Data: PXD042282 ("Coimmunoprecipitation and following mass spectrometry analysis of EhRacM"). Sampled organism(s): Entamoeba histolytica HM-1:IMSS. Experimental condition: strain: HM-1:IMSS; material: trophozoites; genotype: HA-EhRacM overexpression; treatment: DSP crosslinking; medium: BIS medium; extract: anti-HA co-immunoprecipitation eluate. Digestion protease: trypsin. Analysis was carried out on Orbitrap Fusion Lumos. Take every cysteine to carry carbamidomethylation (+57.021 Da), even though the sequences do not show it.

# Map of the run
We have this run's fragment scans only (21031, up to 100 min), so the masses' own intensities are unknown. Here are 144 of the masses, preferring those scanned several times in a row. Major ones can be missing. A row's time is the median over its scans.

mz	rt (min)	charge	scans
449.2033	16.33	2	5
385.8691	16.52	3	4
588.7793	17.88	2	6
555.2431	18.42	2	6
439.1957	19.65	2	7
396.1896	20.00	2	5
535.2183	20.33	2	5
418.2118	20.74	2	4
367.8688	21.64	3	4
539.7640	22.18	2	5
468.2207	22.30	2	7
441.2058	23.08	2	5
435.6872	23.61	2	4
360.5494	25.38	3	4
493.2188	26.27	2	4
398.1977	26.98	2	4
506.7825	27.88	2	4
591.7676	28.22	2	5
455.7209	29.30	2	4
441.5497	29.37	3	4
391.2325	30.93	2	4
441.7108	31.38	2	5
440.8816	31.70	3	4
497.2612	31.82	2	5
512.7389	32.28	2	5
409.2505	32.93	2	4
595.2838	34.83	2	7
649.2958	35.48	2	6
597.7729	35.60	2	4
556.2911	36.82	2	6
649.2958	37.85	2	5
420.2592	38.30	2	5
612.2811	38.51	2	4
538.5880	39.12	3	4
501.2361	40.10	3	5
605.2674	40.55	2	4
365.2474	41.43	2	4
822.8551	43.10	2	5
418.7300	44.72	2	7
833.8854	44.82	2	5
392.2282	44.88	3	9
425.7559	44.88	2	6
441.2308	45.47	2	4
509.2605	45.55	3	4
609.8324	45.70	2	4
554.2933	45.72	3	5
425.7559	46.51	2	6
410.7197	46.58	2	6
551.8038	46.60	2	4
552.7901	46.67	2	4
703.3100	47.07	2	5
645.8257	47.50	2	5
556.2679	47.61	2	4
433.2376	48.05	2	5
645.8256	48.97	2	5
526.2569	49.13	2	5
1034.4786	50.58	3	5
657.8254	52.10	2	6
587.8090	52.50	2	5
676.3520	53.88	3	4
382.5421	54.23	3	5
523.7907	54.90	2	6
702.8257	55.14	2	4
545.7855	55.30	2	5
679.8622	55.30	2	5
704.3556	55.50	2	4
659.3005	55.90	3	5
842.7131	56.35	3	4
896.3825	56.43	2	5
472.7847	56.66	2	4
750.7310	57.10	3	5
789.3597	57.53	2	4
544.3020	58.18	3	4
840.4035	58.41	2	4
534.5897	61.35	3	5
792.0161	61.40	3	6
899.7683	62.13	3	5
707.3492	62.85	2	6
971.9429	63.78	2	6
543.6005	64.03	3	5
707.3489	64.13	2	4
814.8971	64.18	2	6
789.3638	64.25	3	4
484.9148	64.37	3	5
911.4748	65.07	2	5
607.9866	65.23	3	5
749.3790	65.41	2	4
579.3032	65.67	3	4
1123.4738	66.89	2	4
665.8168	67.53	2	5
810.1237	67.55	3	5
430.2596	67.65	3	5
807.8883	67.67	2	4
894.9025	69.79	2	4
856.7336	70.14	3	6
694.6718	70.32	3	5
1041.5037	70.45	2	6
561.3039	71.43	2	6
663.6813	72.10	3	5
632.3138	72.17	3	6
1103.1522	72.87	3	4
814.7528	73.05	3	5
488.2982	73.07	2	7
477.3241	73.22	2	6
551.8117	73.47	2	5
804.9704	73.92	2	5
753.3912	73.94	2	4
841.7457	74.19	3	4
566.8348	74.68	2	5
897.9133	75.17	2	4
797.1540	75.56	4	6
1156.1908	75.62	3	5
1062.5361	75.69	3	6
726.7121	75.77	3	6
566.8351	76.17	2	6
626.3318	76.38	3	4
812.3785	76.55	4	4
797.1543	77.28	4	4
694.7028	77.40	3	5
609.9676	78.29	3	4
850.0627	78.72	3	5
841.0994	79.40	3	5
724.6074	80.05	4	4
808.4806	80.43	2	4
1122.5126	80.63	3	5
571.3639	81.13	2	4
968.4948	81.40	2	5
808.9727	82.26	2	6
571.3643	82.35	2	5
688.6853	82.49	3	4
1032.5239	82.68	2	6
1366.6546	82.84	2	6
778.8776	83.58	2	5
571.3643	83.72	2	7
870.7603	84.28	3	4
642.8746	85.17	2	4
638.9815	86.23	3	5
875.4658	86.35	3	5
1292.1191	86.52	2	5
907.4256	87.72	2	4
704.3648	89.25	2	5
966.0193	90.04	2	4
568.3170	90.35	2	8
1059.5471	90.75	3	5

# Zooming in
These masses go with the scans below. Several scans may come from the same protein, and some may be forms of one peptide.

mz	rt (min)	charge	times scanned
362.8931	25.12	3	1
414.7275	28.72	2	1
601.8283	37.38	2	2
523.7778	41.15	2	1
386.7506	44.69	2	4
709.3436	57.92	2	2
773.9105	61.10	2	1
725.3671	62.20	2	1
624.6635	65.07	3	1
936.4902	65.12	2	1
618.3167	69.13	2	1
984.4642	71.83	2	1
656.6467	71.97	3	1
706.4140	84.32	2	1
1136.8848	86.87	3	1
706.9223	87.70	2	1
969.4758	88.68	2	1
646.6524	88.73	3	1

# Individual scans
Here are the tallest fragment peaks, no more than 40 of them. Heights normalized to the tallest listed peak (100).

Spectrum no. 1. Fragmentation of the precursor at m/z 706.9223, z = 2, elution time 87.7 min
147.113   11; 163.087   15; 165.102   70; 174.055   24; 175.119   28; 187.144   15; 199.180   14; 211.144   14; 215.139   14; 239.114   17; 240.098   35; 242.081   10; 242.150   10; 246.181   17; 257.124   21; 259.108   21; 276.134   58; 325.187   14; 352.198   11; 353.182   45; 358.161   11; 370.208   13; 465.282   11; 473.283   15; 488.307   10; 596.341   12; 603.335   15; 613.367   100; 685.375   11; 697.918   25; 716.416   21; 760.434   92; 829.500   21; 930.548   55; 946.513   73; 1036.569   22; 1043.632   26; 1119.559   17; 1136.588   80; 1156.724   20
Suggested sequence: QQLITLIDEIVK
Confidence in the match: 99%
Source protein: Pumilio domain-containing protein C6G9.14, putative (EHI_012320, C4LTM5)
Peak annotations: y1 147.113, y2 246.181, y4 488.307, y5 603.335, y6 716.416, y7 829.500, y8 930.548, y9 1043.632, y10 1156.724, b2 257.124, b3 370.208, b2-H2O 239.114, b2-NH3 240.098, b3-H2O 352.198, b3-NH3 353.182, b4-H2O 465.282, b9-H2O 1036.569, prec-H2O(2+) 697.918, internal IDE 358.161

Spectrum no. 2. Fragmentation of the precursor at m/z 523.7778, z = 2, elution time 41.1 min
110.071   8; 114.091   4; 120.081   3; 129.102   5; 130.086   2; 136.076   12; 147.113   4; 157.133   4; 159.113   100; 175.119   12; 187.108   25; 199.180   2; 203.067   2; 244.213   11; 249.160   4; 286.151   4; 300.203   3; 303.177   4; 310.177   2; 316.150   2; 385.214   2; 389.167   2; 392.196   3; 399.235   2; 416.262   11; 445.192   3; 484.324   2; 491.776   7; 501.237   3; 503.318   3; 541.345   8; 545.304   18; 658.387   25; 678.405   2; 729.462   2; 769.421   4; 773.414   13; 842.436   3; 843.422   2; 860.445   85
Suggested sequence: SVSDIEIQR
Confidence in the match: 99%
Source protein: Cdc48-like protein, putative (EHI_176970, C4LY22)
Peak annotations: y1 175.119, y2 303.177, y3 416.262, y4 545.304, y5 658.387, y6 773.414, y7 860.445, b2 187.108, b4 389.167, y2-NH3 286.151, y3-NH3 399.235, y7-H2O 842.436, y7-NH3 843.422, a2 159.113, internal SD 203.067, internal SDI 316.150, internal SDIE 445.192

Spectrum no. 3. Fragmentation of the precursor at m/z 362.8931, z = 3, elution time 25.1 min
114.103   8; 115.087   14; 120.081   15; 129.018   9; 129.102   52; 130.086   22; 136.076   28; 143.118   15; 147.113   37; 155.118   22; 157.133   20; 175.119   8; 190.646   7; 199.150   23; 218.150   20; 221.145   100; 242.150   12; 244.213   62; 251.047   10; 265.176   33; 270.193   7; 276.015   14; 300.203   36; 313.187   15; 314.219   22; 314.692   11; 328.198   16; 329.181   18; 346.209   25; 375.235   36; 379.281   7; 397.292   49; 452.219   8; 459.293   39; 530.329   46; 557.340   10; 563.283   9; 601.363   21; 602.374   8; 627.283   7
Suggested sequence: ASRISILQAK
Confidence in the match: 90%
Source protein: Cdc48-like protein, putative (EHI_176970, C4LY22)
Peak annotations: y1 147.113, y2 218.150, y3 346.209, y4 459.293, b6(2+) 314.692, y1-H2O 129.102, y1-NH3 130.086, y3-H2O 328.198, y3-NH3 329.181

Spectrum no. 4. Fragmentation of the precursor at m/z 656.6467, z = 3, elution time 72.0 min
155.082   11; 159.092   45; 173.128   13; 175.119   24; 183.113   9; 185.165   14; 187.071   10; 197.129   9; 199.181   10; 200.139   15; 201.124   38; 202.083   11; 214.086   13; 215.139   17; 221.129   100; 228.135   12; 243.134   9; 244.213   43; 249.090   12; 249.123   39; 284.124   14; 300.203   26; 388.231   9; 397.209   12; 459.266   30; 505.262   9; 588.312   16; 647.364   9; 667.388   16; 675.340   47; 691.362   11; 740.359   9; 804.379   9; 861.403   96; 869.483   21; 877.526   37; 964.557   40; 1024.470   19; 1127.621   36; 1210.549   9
Suggested sequence: GPELLTM[+15.9949]WYGESEANVR
Confidence in the match: 99%
Source protein: Cdc48-like protein, putative (EHI_176970, C4LY22)
Peak annotations: y1 175.119, y3 388.231, y4 459.266, y5 588.312, y6 675.340, y7 804.379, y8 861.403, y9 1024.470, y10 1210.549, b2 155.082, b3 284.124, b4 397.209, b7-H2O 740.359, immonium W 159.092

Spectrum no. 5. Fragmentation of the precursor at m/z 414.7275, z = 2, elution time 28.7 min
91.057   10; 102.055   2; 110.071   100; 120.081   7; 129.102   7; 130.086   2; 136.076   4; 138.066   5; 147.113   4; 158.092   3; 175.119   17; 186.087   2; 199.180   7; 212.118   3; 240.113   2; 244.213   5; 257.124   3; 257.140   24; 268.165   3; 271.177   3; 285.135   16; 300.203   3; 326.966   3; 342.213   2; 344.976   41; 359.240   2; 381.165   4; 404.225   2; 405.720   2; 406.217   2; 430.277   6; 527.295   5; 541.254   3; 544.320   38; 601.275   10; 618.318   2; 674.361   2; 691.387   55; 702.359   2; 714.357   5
Suggested sequence: HFNAALR
Confidence in the match: 99%
Source protein: Cdc48-like protein, putative (EHI_176970, C4LY22)
Peak annotations: y1 175.119, y3 359.240, y4 430.277, y5 544.320, y6 691.387, b2 285.135, b5 541.254, y1-NH3 158.092, y2-NH3 271.177, y3-NH3 342.213, y5-NH3 527.295, y6-NH3 674.361, b3-H2O 381.165, a2 257.140, prec-H2O(2+) 405.720, prec-NH3(2+) 406.217, internal NA 186.087, internal NAA 257.124, immonium H 110.071, immonium F 120.081

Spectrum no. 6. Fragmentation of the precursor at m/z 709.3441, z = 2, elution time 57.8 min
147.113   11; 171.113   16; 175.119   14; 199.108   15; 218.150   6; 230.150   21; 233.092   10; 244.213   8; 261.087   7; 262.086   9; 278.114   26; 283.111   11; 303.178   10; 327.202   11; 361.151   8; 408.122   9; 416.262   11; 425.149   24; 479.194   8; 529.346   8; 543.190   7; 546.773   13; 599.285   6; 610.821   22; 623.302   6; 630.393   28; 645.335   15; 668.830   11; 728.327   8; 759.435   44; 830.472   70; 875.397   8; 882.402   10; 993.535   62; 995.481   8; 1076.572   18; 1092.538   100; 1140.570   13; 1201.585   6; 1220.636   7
Suggested sequence: YNM[+15.9949]YAETLLQR
Confidence in the match: 99%
Source protein: Cdc48-like protein, putative (EHI_176970, C4LY22)
Peak annotations: y1 175.119, y2 303.178, y3 416.262, y4 529.346, y5 630.393, y6 759.435, y7 830.472, y8 993.535, y9 1140.570, b2 278.114, b3 425.149, y9-CH4SO 1076.572, b2-NH3 261.087, b3-CH4SO 361.151, b3-NH3 408.122, internal NM[+15.9949] 262.086

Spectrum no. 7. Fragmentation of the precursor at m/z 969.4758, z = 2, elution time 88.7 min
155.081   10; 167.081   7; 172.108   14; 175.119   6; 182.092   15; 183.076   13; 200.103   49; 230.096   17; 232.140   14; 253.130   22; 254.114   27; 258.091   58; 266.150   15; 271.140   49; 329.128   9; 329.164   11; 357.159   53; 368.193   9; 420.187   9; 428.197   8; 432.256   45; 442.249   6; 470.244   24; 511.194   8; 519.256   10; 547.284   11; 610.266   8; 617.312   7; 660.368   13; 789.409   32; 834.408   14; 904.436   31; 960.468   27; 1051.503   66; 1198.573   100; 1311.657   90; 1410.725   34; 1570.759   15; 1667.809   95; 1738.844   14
Suggested sequence: QAAPCVLFFDELDSIGR
Confidence in the match: 99%
Source protein: Cdc48-like protein, putative (EHI_176970, C4LY22)
Peak annotations: y1 175.119, y2 232.140, y4 432.256, y5 547.284, y6 660.368, y7 789.409, y8 904.436, y9 1051.503, y10 1198.573, y11 1311.657, y12 1410.725, y13 1570.759, y14 1667.809, y14(2+) 834.408, y15 1738.844, b2 200.103, b3 271.140, b4 368.193, b2-H2O 182.092, b2-NH3 183.076, b3-H2O 253.130, b3-NH3 254.114, b5-NH3 511.194, b6-NH3 610.266, a2 172.108, prec-H2O(2+) 960.468, internal PC-CO 230.096, internal PC 258.091, internal APC 329.128, internal PCV 357.159, internal APCV 428.197, internal PCVL 470.244, internal PCVLF 617.312

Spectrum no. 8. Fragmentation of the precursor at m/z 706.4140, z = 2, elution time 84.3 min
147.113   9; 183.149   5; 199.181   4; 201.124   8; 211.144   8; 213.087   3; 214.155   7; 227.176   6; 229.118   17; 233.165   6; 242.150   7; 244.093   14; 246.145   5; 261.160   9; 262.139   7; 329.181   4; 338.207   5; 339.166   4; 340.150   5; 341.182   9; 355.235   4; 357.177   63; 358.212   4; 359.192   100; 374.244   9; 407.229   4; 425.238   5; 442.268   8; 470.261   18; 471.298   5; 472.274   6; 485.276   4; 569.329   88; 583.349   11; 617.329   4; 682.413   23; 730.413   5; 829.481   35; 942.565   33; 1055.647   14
Suggested sequence: LDQLLFIPLPDK
Confidence in the match: 99%
Source protein: Cdc48-like protein, putative (EHI_176970, C4LY22)
Peak annotations: y1 147.113, y2 262.139, y3 359.192, y4 472.274, y5 569.329, y6 682.413, y7 829.481, y8 942.565, y9 1055.647, b2 229.118, b3 357.177, b4 470.261, b5 583.349, b6 730.413, y3-H2O 341.182, b3-H2O 339.166, b3-NH3 340.150, a2 201.124, a3 329.181, a4 442.268, internal IP-CO 183.149, internal LL-CO 199.181, internal IP 211.144, internal PD 213.087, internal QL-CO 214.155, internal LL 227.176, internal LF-CO 233.165, internal QL 242.150, internal DQ 244.093, internal LF 261.160, internal QLL 355.235, internal FIP 358.212, internal LLF 374.244, internal LFIP 471.298

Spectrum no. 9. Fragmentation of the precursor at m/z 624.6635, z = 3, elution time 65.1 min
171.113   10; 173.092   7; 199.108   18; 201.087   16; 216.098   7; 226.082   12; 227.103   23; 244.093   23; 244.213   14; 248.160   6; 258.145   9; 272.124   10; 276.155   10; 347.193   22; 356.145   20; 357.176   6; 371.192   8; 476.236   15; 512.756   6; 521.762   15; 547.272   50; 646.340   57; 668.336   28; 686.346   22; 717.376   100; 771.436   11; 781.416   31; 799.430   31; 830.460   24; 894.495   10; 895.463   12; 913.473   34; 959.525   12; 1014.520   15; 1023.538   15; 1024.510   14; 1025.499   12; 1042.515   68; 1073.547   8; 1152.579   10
Suggested sequence: EAIRDTINELAVAEAEK
Confidence in the match: 99%
Source protein: Cdc48-like protein, putative (EHI_176970, C4LY22)
Peak annotations: y2 276.155, y3 347.193, y4 476.236, y5 547.272, y6 646.340, y7 717.376, y8 830.460, y10 1073.547, b2 201.087, b6 686.346, b7 799.430, b8 913.473, b9 1042.515, b9(2+) 521.762, y2-H2O 258.145, b6-H2O 668.336, b7-H2O 781.416, b8-H2O 895.463, b9-H2O 1024.510, b9-NH3 1025.499, b9-H2O(2+) 512.756, a2 173.092, a7 771.436, a9 1014.520, internal AV 171.113, internal NE-CO 216.098, internal NE-H2O 226.082, internal NE 244.093, internal AEA 272.124, internal INE 357.176, internal AVAE 371.192

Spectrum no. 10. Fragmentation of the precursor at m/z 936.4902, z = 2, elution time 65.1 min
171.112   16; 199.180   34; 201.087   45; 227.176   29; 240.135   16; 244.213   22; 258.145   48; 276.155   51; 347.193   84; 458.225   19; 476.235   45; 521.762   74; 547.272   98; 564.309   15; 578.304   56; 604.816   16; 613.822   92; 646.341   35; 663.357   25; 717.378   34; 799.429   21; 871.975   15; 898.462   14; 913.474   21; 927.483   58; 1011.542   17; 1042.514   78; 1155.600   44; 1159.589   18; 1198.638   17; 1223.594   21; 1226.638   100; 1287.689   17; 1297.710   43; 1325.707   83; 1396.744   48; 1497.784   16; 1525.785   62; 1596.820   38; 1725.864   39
Same neutral mass as scan 9, at another charge and at about the same time. Recurring here: that scan's b9, b9(2+), y2, y3, y4, y5, y6 and y7.
Suggested sequence: EAIRDTINELAVAEAEK
Confidence in the match: 99%
Source protein: Cdc48-like protein, putative (EHI_176970, C4LY22)
Peak annotations: y2 276.155, y3 347.193, y4 476.235, y5 547.272, y6 646.341, y7 717.378, y12 1287.689, y16(2+) 871.975, b2 201.087, b7 799.429, b8 913.474, b9 1042.514, b9(2+) 521.762, b10 1155.600, b10(2+) 578.304, b11 1226.638, b11(2+) 613.822, b12 1325.707, b12(2+) 663.357, b13 1396.744, b14 1525.785, b15 1596.820, b16 1725.864, y2-H2O 258.145, y4-H2O 458.225, b11-H2O(2+) 604.816, a11 1198.638, a12 1297.710, a14 1497.784, prec-H2O(2+) 927.483, internal AV 171.112

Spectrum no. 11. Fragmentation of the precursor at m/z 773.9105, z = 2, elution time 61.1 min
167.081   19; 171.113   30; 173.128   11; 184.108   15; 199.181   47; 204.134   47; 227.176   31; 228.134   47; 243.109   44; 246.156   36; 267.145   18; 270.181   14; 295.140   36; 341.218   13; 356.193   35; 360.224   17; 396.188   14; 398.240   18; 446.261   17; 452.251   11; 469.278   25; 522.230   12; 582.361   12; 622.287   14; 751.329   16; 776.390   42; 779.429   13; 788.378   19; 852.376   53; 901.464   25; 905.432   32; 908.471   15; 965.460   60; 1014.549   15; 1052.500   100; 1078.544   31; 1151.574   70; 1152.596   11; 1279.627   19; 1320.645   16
Suggested sequence: ILNQLLTEM[+15.9949]DGVGK
Confidence in the match: 99%
Source protein: Cdc48-like protein, putative (EHI_176970, C4LY22)
Peak annotations: y2 204.134, y4 360.224, y6 622.287, y7 751.329, y8 852.376, y9 965.460, y10 1078.544, y12 1320.645, b2 227.176, b3 341.218, b4 469.278, b5 582.361, y8-CH4SO 788.378, y9-CH4SO 901.464, y10-CH4SO 1014.549, b4-NH3 452.251, a2 199.181, internal LNQ 356.193

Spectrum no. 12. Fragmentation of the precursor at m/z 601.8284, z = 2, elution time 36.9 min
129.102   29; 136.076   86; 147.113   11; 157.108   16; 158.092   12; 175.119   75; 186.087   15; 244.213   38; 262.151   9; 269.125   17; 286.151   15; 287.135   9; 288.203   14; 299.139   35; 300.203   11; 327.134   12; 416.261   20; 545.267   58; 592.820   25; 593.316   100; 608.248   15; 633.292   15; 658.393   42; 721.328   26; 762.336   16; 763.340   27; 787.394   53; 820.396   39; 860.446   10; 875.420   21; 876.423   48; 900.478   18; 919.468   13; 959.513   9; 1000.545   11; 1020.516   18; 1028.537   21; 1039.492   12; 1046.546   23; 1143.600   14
Compared with scan 2, the neutral mass is about 156.10 Da heavier. Shared peaks include scan 2's y1, y3, y5 and y7. Shifted by that mass: scan 2's b4 to 545.267 (b5 here).
Suggested sequence: RSVSDIEIQR
Confidence in the match: 99%
Source protein: Cdc48-like protein, putative (EHI_176970, C4LY22)
Peak annotations: y1 175.119, y3 416.261, y5 658.393, y7 860.446, y8 959.513, y9 1046.546, b5 545.267, b7 787.394, b8 900.478, b9 1028.537, y1-H2O 157.108, y1-NH3 158.092, y2-NH3 286.151, a9 1000.545, prec-H2O(2+) 592.820, prec-NH3(2+) 593.316

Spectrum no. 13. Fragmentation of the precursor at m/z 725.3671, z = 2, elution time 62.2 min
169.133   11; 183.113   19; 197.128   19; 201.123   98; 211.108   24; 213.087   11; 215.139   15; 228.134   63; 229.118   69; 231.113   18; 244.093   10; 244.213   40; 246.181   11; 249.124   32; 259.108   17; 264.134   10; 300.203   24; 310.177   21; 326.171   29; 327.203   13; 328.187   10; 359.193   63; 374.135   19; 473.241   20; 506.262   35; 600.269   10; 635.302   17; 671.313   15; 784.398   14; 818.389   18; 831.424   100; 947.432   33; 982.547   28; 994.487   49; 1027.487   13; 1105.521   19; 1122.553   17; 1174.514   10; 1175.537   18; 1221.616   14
Suggested sequence: EVVQYPVEFPDK
Confidence in the match: 99%
Source protein: Cdc48-like protein, putative (EHI_176970, C4LY22)
Peak annotations: y3 359.193, y4 506.262, y5 635.302, y7 831.424, y8 994.487, y9 1122.553, y10 1221.616, b2 229.118, b3 328.187, y9-NH3 1105.521, b2-H2O 211.108, b3-H2O 310.177, a2 201.123, internal PV-CO 169.133, internal PV 197.128, internal PD 213.087, internal VQ 228.134, internal PVE 326.171, internal VVQ 327.203, internal PVEF 473.241

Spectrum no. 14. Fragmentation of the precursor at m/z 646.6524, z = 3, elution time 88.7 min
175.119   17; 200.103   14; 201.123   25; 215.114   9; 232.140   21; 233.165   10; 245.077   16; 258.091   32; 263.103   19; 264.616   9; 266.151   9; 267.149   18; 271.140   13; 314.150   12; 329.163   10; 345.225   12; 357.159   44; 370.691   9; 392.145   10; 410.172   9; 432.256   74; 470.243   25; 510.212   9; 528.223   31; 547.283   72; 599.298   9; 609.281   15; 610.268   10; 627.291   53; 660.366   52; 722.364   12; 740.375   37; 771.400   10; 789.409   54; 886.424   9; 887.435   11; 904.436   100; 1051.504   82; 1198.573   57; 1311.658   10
Same neutral mass as scan 7, in a different charge state and at about the same time. Shared peaks include that scan's y4, y5, y6, y7, y8, y9, y10 and y11.
Suggested sequence: QAAPCVLFFDELDSIGR
Confidence in the match: 99%
Source protein: Cdc48-like protein, putative (EHI_176970, C4LY22)
Peak annotations: y1 175.119, y2 232.140, y3 345.225, y4 432.256, y5 547.283, y6 660.366, y7 789.409, y8 904.436, y9 1051.504, y10 1198.573, y11 1311.658, b2 200.103, b3 271.140, b5 528.223, b6 627.291, b7 740.375, y2-NH3 215.114, y7-H2O 771.400, y8-H2O 886.424, b5-H2O 510.212, b6-H2O 609.281, b6-NH3 610.268, b7-H2O 722.364, a6 599.298, internal SI 201.123, internal DE 245.077, internal PC 258.091, internal FD 263.103, internal PCV 357.159, internal FDE 392.145, internal FFD 410.172, internal PCVL 470.243

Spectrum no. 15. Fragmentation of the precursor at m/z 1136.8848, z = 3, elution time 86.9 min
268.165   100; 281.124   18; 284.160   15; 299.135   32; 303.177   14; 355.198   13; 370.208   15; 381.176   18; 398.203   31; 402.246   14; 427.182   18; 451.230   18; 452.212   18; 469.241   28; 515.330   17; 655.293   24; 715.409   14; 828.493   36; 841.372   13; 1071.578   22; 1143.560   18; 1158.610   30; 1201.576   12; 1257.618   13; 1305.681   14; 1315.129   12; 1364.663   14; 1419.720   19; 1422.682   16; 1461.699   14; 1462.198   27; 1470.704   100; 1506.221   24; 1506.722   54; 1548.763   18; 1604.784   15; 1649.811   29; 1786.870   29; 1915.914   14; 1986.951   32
Suggested sequence: NSPVAPDVDLDWIAEHTENFSGADLAEIVQR
Confidence in the match: 99%
Source protein: Cdc48-like protein, putative (EHI_176970, C4LY22)
Peak annotations: y2 303.177, y3 402.246, y4 515.330, y6 715.409, y7 828.493, y10 1071.578, y11 1158.610, y12 1305.681, y13 1419.720, y14 1548.763, y15 1649.811, y16 1786.870, y17 1915.914, y18 1986.951, y20(2+) 1143.560, y22(2+) 1257.618, y23(2+) 1315.129, y24(2+) 1364.663, y26(2+) 1470.704, y27(2+) 1506.221, b3 299.135, b4 398.203, b5 469.241, b13 1422.682, y26-H2O(2+) 1461.699, y26-NH3(2+) 1462.198, b3-H2O 281.124, b4-NH3 381.176, b5-H2O 451.230, b5-NH3 452.212, a4 370.208, internal PVA 268.165, internal SPV 284.160, internal SPVA 355.198, internal PDVD 427.182, internal PDVDLD 655.293, y27(2+)+i 1506.722

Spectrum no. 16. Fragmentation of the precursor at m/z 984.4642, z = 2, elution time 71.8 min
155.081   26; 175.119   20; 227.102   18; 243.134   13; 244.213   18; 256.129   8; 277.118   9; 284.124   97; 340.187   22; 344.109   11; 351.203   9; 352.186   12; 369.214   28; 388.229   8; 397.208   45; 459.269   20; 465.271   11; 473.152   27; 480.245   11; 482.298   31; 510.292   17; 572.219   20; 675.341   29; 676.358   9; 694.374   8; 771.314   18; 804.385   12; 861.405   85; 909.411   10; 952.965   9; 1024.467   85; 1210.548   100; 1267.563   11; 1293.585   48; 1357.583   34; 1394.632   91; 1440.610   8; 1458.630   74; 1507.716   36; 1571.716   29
The same neutral mass as scan 4, in a different charge state and at about the same time. Shared peaks include scan 4's y1, y3, y4, y6, y7, y8, y9 and y10.
Suggested sequence: GPELLTM[+15.9949]WYGESEANVR
Confidence in the match: 99%
Source protein: Cdc48-like protein, putative (EHI_176970, C4LY22)
Peak annotations: y1 175.119, y3 388.229, y4 459.269, y6 675.341, y7 804.385, y8 861.405, y9 1024.467, y10 1210.548, y11 1357.583, y12 1458.630, y13 1571.716, b2 155.081, b3 284.124, b4 397.208, b5 510.292, b11 1293.585, y12-CH4SO 1394.632, y12-H2O 1440.610, y13-CH4SO 1507.716, b7-CH4SO 694.374, a3 256.129, a4 369.214, a5 482.298, internal PE 227.102, internal EL 243.134, internal PEL 340.187

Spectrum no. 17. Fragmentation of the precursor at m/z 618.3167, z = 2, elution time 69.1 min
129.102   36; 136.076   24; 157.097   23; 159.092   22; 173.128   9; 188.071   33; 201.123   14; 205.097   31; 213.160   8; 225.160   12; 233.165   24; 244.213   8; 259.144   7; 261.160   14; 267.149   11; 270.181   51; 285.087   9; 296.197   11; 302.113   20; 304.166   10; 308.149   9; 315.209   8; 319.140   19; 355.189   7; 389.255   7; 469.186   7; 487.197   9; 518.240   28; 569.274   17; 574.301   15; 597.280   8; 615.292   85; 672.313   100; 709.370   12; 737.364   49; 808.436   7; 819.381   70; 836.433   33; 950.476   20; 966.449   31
Suggested sequence: GVLFFGPPGCGK
Confidence in the match: 99%
Source protein: Cdc48-like protein, putative (EHI_176970, C4LY22)
Peak annotations: y5 518.240, y6 615.292, y6(2+) 308.149, y7 672.313, y8 819.381, y9 966.449, b2 157.097, b3 270.181, a2 129.102, internal FG 205.097, internal VL 213.160, internal LF-CO 233.165, internal LF 261.160, internal PPGCG 469.186

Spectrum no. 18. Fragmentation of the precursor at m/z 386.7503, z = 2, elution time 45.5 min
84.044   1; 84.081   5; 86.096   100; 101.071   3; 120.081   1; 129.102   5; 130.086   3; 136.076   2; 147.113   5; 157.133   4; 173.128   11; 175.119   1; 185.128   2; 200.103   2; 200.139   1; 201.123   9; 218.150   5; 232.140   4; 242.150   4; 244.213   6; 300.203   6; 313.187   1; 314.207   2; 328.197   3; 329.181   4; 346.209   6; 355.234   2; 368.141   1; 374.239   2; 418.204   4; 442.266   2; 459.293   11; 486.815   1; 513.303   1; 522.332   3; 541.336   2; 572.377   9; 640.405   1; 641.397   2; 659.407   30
Compared with scan 3, the neutral mass is about 314.17 Da lighter. Recurring here: that scan's y1, y2, y3 and y4.
Suggested sequence: ISILQAK
Confidence in the match: 95%
Source protein: Cdc48-like protein, putative (EHI_176970, C4LY22)
Peak annotations: y1 147.113, y2 218.150, y3 346.209, y4 459.293, y5 572.377, y6 659.407, b2 201.123, b3 314.207, y1-H2O 129.102, y1-NH3 130.086, y2-H2O 200.139, y3-H2O 328.197, y3-NH3 329.181, y4-NH3 442.266, y6-H2O 641.397, a2 173.128, internal QA 200.103, internal LQ 242.150, internal LQA 313.187, internal ILQ 355.234, immonium Q-NH3 84.044, immonium K-NH3 84.081, immonium L/I 86.096, immonium Q 101.071

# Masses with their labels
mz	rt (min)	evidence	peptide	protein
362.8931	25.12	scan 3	ASRISILQAK	Cdc48-like protein, putative (C4LY22)
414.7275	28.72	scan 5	HFNAALR	Cdc48-like protein, putative (C4LY22)
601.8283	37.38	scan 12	RSVSDIEIQR	Cdc48-like protein, putative (C4LY22)
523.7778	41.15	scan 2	SVSDIEIQR	Cdc48-like protein, putative (C4LY22)
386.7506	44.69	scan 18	ISILQAK	Cdc48-like protein, putative (C4LY22)
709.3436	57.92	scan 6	YNM[+15.9949]YAETLLQR	Cdc48-like protein, putative (C4LY22)
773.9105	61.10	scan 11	ILNQLLTEM[+15.9949]DGVGK	Cdc48-like protein, putative (C4LY22)
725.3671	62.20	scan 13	EVVQYPVEFPDK	Cdc48-like protein, putative (C4LY22)
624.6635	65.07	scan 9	EAIRDTINELAVAEAEK	Cdc48-like protein, putative (C4LY22)
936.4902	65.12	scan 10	EAIRDTINELAVAEAEK	Cdc48-like protein, putative (C4LY22)
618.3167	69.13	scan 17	GVLFFGPPGCGK	Cdc48-like protein, putative (C4LY22)
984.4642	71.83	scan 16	GPELLTM[+15.9949]WYGESEANVR	Cdc48-like protein, putative (C4LY22)
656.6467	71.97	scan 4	GPELLTM[+15.9949]WYGESEANVR	Cdc48-like protein, putative (C4LY22)
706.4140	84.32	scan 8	LDQLLFIPLPDK	Cdc48-like protein, putative (C4LY22)
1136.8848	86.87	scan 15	NSPVAPDVDLDWIAEHTENFSGADLAEIVQR	Cdc48-like protein, putative (C4LY22)
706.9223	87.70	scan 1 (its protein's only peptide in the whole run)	QQLITLIDEIVK	Pumilio domain-containing protein C6G9.14, putative (C4LTM5) (rests on one peptide)
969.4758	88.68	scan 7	QAAPCVLFFDELDSIGR	Cdc48-like protein, putative (C4LY22)
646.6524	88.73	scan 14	QAAPCVLFFDELDSIGR	Cdc48-like protein, putative (C4LY22)

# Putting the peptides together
- Scans 2, 3, 4, 5, 6, 7, 8, 9, 10, 11, 12, 13, 14, 15, 16, 17 and 18: 14 peptides of Cdc48-like protein, putative (EHI_176970, C4LY22). These scans cover residues 490-501, 512-523, 543-559, 567-583, 599-612, 638-659, 662-692, 696-712, 733-739 and 743-763 of its 772 residues.